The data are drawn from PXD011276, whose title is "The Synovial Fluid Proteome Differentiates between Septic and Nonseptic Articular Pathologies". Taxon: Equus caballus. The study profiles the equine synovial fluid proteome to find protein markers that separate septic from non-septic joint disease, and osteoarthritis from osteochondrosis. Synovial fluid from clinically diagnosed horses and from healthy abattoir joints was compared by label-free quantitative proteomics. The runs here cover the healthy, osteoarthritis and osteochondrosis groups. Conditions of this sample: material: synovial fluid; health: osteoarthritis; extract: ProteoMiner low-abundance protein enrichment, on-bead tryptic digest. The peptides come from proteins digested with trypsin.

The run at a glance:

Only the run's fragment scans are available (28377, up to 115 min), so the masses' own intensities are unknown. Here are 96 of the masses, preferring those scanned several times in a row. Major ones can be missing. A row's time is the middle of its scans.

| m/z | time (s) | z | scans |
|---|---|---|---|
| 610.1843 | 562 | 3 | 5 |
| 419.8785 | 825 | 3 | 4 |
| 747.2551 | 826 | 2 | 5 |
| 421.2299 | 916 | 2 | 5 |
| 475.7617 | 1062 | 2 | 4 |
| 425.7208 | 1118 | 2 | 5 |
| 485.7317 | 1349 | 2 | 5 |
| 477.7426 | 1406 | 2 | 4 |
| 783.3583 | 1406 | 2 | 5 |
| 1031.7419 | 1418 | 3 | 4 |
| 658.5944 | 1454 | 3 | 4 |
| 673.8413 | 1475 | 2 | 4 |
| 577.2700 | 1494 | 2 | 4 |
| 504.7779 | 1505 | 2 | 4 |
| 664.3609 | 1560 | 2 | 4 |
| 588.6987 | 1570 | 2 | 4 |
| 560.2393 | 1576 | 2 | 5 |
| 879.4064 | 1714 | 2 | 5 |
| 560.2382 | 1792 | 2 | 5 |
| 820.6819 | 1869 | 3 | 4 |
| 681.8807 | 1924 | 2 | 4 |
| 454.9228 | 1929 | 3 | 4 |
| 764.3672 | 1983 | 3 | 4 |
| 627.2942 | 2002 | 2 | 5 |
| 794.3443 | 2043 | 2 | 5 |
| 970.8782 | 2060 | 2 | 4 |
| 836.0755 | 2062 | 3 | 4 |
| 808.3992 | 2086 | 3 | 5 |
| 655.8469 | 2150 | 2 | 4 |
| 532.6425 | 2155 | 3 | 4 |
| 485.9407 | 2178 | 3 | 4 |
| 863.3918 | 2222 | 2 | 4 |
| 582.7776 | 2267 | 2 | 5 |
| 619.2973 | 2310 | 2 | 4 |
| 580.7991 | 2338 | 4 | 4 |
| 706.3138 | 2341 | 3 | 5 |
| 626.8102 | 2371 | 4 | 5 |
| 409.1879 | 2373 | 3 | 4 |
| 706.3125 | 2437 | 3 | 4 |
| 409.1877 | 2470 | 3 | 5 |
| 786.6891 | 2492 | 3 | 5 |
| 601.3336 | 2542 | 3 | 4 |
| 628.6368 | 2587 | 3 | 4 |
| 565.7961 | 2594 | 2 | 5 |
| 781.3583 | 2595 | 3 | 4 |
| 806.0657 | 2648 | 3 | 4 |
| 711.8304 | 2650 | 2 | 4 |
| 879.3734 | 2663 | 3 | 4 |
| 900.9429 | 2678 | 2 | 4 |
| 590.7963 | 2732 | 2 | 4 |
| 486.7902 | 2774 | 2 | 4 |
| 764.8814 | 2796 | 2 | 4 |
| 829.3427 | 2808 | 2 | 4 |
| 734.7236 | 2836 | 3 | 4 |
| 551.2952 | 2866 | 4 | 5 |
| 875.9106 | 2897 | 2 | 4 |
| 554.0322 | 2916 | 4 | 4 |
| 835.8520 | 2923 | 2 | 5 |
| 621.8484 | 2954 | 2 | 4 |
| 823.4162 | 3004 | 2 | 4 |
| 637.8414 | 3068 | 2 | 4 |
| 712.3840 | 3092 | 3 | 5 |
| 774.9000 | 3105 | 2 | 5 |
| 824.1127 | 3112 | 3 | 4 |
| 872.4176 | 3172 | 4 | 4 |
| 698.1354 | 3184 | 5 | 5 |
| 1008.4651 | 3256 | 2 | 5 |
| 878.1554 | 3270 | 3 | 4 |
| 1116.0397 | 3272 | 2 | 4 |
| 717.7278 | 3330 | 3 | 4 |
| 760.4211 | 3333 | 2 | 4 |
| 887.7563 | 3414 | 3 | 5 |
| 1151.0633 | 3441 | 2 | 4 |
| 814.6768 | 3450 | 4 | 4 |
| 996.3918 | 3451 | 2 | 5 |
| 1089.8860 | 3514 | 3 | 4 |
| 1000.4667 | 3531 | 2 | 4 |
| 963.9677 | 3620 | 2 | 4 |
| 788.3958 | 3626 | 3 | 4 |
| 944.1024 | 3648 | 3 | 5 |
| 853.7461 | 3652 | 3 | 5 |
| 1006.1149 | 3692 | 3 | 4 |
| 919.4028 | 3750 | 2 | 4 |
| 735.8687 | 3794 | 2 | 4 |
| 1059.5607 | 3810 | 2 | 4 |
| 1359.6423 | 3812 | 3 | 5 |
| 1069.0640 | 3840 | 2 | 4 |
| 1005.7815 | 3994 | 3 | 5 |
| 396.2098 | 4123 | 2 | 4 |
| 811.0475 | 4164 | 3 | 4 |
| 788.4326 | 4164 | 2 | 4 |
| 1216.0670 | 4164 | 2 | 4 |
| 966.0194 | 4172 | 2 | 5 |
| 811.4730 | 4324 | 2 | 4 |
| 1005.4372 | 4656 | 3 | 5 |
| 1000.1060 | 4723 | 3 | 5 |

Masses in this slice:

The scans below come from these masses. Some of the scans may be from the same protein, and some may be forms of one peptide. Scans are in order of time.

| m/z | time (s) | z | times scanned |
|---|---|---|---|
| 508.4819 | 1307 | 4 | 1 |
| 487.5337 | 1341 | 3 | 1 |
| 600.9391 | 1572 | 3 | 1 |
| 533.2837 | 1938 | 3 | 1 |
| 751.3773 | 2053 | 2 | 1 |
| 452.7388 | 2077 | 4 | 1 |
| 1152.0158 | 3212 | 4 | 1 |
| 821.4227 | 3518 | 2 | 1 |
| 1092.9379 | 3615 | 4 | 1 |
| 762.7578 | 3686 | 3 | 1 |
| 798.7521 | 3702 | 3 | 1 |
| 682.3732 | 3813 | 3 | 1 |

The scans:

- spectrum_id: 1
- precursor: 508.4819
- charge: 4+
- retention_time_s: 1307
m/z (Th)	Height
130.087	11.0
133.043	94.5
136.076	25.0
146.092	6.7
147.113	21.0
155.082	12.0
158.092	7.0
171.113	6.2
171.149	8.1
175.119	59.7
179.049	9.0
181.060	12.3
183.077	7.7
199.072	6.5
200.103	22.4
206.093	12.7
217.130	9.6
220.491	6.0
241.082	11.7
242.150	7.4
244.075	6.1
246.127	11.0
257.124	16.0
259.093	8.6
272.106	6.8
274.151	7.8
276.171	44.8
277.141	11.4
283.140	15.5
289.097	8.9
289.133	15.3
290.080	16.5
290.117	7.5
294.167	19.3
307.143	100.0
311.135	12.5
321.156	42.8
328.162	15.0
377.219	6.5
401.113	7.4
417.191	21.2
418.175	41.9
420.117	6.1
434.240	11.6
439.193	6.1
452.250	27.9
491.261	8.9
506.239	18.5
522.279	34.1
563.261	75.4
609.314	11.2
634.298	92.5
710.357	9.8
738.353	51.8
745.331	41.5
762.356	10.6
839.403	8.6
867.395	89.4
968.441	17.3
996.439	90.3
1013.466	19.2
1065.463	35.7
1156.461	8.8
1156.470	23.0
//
Best match: unknown

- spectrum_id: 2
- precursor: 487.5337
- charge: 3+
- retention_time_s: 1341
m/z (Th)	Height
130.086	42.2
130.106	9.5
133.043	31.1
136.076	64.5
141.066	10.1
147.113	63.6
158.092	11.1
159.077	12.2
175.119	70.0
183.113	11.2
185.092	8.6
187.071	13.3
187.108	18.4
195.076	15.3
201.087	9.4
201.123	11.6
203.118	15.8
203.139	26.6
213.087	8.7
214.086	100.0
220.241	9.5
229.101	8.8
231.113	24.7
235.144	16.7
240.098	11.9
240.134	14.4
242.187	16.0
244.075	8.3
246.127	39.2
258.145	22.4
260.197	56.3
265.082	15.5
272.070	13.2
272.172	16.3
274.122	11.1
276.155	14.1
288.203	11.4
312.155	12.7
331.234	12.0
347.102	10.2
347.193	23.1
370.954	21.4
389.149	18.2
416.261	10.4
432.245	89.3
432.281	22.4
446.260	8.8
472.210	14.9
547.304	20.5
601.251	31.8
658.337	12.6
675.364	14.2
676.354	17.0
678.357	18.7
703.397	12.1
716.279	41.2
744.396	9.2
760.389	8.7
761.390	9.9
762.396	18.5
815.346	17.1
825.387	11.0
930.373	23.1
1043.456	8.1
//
Best match: AGEC(+57.02)LDVDEC(+57.02)HR
How sure: 0.99
Also possible: none close
From: Latent-transforming growth factor beta-binding protein 4 (LTBP4, A0A3Q2HSB7)
Fragment matches:
175.12,y1
472.21,y3
601.25,y4
716.28,y5
815.35,y6
930.37,y7
1043.46,y8
158.09,y1-NH3
240.10,b3-H2O
133.04,imm C(cam)

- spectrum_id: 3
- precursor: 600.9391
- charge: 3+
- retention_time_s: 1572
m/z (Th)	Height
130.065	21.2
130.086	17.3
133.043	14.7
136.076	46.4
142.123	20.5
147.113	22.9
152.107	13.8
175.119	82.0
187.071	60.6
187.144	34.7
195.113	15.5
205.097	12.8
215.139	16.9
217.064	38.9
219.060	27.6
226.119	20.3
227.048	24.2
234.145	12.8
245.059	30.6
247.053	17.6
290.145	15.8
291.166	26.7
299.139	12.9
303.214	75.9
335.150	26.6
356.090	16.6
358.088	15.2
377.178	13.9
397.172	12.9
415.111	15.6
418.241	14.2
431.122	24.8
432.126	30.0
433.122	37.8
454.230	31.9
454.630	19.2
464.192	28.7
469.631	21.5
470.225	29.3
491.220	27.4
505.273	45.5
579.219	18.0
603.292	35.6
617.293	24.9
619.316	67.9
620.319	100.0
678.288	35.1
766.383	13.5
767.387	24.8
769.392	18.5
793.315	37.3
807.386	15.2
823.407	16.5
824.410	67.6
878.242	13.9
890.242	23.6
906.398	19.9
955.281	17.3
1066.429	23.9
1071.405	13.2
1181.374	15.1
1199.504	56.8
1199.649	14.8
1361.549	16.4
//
Best match: LTPQGTHC(+57.02)IDVDEC(+57.02)R
How sure: 0.99
Also possible: none close
From: Latent-transforming growth factor beta-binding protein 4 (LTBP4, A0A3Q2HSB7)
Fragment matches:
175.12,y1
335.15,y2
464.19,y3
579.22,y4
678.29,y5
793.32,y6
906.40,y7
1066.43,y8
1361.55,y11
215.14,b2
187.14,a2
133.04,imm C(cam)

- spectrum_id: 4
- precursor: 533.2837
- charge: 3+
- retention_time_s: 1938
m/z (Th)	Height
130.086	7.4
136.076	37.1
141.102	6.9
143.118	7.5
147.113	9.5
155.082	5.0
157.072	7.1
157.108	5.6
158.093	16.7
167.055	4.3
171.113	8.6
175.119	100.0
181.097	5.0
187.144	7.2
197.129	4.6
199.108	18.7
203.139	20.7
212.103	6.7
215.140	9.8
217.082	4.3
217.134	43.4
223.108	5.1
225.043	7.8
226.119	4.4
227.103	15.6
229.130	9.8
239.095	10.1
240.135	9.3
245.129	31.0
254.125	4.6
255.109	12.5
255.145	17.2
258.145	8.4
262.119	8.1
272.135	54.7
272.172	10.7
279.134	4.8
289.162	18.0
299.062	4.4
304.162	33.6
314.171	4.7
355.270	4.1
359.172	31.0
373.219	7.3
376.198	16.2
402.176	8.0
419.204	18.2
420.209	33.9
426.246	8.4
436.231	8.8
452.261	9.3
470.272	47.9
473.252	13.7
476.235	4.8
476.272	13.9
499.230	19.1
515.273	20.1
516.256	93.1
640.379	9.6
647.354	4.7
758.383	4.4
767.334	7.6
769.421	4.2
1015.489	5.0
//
Best match: KLIDC(+57.02)QAEGIPTPR
How sure: 0.99
Also possible: none close
From: Matrix remodeling associated 5 (MXRA5, F6PJV0)
Fragment matches:
175.12,y1
272.17,y2
373.22,y3
470.27,y4
640.38,y6
769.42,y7
355.27,b3
758.38,b6
1015.49,b9
157.11,y1-H2O
158.09,y1-NH3
255.15,y2-NH3
452.26,y4-H2O

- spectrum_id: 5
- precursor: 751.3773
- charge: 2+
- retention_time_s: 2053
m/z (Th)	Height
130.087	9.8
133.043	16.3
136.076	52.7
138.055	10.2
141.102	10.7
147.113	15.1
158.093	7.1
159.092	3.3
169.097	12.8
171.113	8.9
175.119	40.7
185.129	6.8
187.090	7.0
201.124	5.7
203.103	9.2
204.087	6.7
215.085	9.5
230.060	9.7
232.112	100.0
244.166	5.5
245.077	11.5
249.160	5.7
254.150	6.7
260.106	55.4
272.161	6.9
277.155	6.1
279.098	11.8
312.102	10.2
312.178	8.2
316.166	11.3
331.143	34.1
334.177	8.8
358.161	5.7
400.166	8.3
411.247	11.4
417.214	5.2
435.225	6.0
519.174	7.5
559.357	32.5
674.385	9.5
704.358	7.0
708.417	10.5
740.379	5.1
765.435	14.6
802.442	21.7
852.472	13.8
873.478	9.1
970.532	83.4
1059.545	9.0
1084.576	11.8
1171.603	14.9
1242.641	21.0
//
Best match: C(+57.02)VASNPAGADSLAIR
How sure: 0.99
Also possible: none close
From: Matrix remodeling associated 5 (MXRA5, F6PJV0)
Fragment matches:
175.12,y1
559.36,y5
674.39,y6
802.44,y8
873.48,y9
970.53,y10
1084.58,y11
1171.60,y12
1242.64,y13
260.11,b2
331.14,b3
158.09,y1-NH3
400.17,b4-H2O
133.04,a1
232.11,a2
141.10,internal PA-CO
169.10,internal PA
171.11,internal VA
185.13,internal LA
201.12,internal SL
254.15,internal SLA-H2O
272.16,internal SLA

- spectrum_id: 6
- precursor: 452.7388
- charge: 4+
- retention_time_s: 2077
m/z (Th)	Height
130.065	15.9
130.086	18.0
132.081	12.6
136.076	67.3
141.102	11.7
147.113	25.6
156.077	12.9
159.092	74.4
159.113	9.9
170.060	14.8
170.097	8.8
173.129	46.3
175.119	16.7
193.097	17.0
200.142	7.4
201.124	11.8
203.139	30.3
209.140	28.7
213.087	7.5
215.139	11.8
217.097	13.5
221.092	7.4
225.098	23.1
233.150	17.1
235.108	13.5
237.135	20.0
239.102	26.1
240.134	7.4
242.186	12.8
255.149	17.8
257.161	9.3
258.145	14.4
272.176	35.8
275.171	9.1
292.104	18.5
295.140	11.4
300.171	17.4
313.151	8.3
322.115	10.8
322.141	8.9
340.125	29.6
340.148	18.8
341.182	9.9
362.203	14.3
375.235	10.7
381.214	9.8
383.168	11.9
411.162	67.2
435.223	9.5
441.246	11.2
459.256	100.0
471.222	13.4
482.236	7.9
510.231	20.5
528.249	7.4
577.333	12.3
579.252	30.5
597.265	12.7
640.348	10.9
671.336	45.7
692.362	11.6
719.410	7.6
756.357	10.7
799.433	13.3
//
Best match: HSDAVSIWLKPDPSQK
How sure: 0.99
Also possible: none close
From: Secreted phosphoprotein 1 (SPP1, F7AYC1)
Fragment matches:
147.11,y1
275.17,y2
362.20,y3
459.26,y4
671.34,y6
799.43,y7
225.10,b2
340.13,b3
411.16,b4
510.23,b5
597.27,b6
130.09,y1-NH3
257.16,y2-H2O
258.15,y2-NH3
441.25,y4-H2O
322.12,b3-H2O
579.25,b6-H2O
383.17,a4
482.24,a5
173.13,internal SI-CO
201.12,internal SI
213.09,internal PD
242.19,internal LK
272.18,internal IW-CO
295.14,internal PSQ-H2O
300.17,internal IW
313.15,internal PSQ
341.18,internal KPD
159.09,imm W

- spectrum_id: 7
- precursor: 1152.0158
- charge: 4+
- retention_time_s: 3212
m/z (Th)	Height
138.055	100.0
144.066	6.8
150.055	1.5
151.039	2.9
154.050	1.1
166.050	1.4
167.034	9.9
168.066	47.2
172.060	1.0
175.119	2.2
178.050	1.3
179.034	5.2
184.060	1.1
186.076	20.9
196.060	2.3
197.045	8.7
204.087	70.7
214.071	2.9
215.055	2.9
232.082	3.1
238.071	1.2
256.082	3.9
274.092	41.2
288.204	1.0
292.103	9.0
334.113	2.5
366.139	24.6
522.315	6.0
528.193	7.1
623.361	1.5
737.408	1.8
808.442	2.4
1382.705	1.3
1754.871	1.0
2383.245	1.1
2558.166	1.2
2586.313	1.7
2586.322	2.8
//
Best match: LGLSFNSISAVDNGSLANTPHLR carrying about 2222 Da of N-glycan of unsettled composition
How sure: 0.90
Also possible: none close
From: Decorin (DCN, O46542)
Fragment matches:
175.12,y1
288.20,y2
522.32,y4
623.36,y5
737.41,y6
808.44,y7
138.06,HexNAc fragment oxonium
144.07,HexNAc fragment oxonium
168.07,HexNAc-2H2O oxonium
186.08,HexNAc-H2O oxonium
204.09,HexNAc oxonium
274.09,NeuAc-H2O oxonium
292.10,NeuAc oxonium
366.14,HexHexNAc oxonium
528.19,Hex2HexNAc oxonium
2383.25,Y0
2586.31,Y1

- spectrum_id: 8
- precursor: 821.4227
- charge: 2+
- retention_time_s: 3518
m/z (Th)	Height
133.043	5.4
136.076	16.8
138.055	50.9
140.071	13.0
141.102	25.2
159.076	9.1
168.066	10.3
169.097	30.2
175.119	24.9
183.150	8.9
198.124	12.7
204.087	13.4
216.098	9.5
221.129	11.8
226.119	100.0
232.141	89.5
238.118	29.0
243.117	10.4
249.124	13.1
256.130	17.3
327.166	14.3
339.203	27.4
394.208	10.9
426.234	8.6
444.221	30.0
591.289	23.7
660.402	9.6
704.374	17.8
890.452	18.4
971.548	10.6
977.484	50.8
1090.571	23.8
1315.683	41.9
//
Best match: GTPAPQISWIFPDGR
How sure: 0.99
Also possible: none close
From: Matrix remodeling associated 5 (MXRA5, F6PJV0)
Fragment matches:
175.12,y1
232.14,y2
444.22,y4
591.29,y5
704.37,y6
890.45,y7
977.48,y8
1090.57,y9
1315.68,y11
159.08,b2
256.13,b3
327.17,b4
238.12,b3-H2O
141.10,internal PA-CO
169.10,internal PA
198.12,internal PQ-CO
226.12,internal PQ
339.20,internal PQI
394.21,internal PAPQ
426.23,internal PQIS

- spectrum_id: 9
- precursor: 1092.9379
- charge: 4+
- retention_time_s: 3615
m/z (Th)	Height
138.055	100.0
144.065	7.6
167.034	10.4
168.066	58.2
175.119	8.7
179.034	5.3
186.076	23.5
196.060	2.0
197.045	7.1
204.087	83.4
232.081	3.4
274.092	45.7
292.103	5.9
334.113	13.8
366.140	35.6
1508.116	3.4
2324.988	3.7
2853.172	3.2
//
Best match: none found

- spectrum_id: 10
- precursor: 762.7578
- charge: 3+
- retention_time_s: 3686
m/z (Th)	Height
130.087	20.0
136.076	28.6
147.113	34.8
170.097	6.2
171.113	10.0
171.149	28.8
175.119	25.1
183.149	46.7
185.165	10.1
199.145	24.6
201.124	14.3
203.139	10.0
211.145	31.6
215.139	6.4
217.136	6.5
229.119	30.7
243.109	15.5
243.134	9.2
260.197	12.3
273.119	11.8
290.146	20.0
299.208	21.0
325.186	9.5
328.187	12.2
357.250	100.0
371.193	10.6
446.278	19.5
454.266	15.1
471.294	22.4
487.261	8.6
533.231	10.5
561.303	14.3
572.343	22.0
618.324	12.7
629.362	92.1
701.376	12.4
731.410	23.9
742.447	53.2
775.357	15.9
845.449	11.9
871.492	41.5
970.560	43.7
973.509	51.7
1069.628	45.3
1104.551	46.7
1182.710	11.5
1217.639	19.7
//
Best match: KAVFN(+0.98)GLNQMIVVELGTNPLK
How sure: 0.98
Also possible: none close
From: Decorin (DCN, O46542)
Fragment matches:
147.11,y1
260.20,y2
357.25,y3
471.29,y4
572.34,y5
629.36,y6
742.45,y7
871.49,y8
970.56,y9
1069.63,y10
1182.71,y11
299.21,b3
446.28,b4
561.30,b5
618.32,b6
731.41,b7
845.45,b8
973.51,b9
487.26,b9²⁺
1104.55,b10
1217.64,b11
130.09,y1-NH3
454.27,y4-NH3
171.11,internal AV
171.15,internal VV-CO
183.15,internal PL-CO
199.15,internal VV
201.12,internal VE-CO
211.15,internal PL
215.14,internal EL-CO
229.12,internal VE
243.11,internal NQ
243.13,internal EL
273.12,internal GTN
325.19,internal NPL
328.19,internal VVE

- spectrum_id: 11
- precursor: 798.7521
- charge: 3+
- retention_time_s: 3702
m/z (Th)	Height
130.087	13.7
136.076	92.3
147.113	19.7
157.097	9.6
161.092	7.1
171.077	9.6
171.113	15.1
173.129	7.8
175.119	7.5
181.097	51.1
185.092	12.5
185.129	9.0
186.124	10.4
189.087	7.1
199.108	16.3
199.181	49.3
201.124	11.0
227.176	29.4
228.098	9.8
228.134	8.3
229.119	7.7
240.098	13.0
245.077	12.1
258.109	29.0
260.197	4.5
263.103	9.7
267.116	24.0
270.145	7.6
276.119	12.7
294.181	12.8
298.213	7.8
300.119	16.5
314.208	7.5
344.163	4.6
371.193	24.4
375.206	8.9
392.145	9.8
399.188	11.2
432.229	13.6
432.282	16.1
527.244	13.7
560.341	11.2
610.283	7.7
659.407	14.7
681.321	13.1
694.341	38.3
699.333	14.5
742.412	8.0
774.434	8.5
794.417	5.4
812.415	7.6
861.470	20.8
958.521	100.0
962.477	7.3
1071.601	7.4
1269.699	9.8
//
Best match: LLSSAFDEVYPTLPSDVQTAIK
How sure: 0.99
Also possible: none close
From: Importin 5 (IPO5, F7C5S4)
Fragment matches:
147.11,y1
260.20,y2
432.28,y4
560.34,y5
659.41,y6
774.43,y7
861.47,y8
958.52,y9
1071.60,y10
1269.70,y12
227.18,b2
314.21,b3
962.48,b9
130.09,y1-NH3
199.18,a2
157.10,internal PS-CO
171.11,internal PT-CO
173.13,internal LS-CO
181.10,internal PT-H2O
185.09,internal PS
185.13,internal AI
199.11,internal PT
201.12,internal LS
228.13,internal VQ
229.12,internal EV
245.08,internal DE
263.10,internal FD
300.12,internal PSD
392.15,internal FDE
399.19,internal PSDV
527.24,internal PSDVQ
136.08,imm Y

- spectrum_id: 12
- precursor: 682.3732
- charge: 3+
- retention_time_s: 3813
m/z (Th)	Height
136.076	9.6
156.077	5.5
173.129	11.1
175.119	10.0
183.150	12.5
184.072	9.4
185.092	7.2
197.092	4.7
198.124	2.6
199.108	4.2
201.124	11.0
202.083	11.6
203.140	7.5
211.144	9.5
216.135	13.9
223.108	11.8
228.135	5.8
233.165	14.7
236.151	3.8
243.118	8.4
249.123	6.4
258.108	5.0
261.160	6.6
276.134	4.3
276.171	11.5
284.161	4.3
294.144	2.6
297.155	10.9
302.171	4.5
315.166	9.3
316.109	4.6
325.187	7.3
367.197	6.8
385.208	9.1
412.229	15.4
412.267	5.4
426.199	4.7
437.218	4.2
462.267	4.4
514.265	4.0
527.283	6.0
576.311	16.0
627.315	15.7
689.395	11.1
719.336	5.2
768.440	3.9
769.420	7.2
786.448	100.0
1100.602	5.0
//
Best match: LFQENSILNSLPLNSLSR
How sure: 0.90
Also possible: none close
From: Renin receptor (ATP6AP2, A0A9L0TF38)
Fragment matches:
175.12,y1
462.27,y4
576.31,y5
689.40,y6
786.45,y7
1100.60,y10
261.16,b2
719.34,b6
768.44,y7-H2O
769.42,y7-NH3
233.17,a2
173.13,internal SI-CO
183.15,internal LP-CO
184.07,internal NS-H2O
201.12,internal SI
202.08,internal NS
211.14,internal LP
228.14,internal LN
258.11,internal QE
276.13,internal FQ
297.16,internal NSI-H2O
315.17,internal NSI
325.19,internal PLN

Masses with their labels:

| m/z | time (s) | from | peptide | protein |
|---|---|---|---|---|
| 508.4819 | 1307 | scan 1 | unassigned | - |
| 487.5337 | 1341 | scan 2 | AGEC(+57.02)LDVDEC(+57.02)HR | LTBP4 |
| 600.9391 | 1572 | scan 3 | LTPQGTHC(+57.02)IDVDEC(+57.02)R | LTBP4 |
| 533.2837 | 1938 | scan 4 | KLIDC(+57.02)QAEGIPTPR | MXRA5 |
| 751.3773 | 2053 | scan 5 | C(+57.02)VASNPAGADSLAIR | MXRA5 |
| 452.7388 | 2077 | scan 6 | HSDAVSIWLKPDPSQK | SPP1 |
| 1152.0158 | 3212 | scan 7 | LGLSFNSISAVDNGSLANTPHLR plus an N-glycan near 2222 Da; its composition is open | DCN |
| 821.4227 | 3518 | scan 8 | GTPAPQISWIFPDGR | MXRA5 |
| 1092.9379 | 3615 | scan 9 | unassigned | - |
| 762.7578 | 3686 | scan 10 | KAVFN(+0.98)GLNQMIVVELGTNPLK | DCN |
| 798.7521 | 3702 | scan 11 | LLSSAFDEVYPTLPSDVQTAIK | IPO5 |
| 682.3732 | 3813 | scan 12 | LFQENSILNSLPLNSLSR | ATP6AP2 |

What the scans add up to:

- Scans 2 and 3: 2 peptides of Latent-transforming growth factor beta-binding protein 4 (LTBP4, A0A3Q2HSB7). These scans cover residues 511-525 and 557-568 of its 1515 residues.
- Scans 4, 5 and 8: 3 peptides of Matrix remodeling associated 5 (MXRA5, F6PJV0). These scans cover residues 1999-2013, 2048-2062 and 2485-2498 of its 2851 residues.
- Scans 7 and 10: 2 peptides of Decorin (DCN, O46542). These scans cover residues 168-188 and 251-273 of its 360 residues.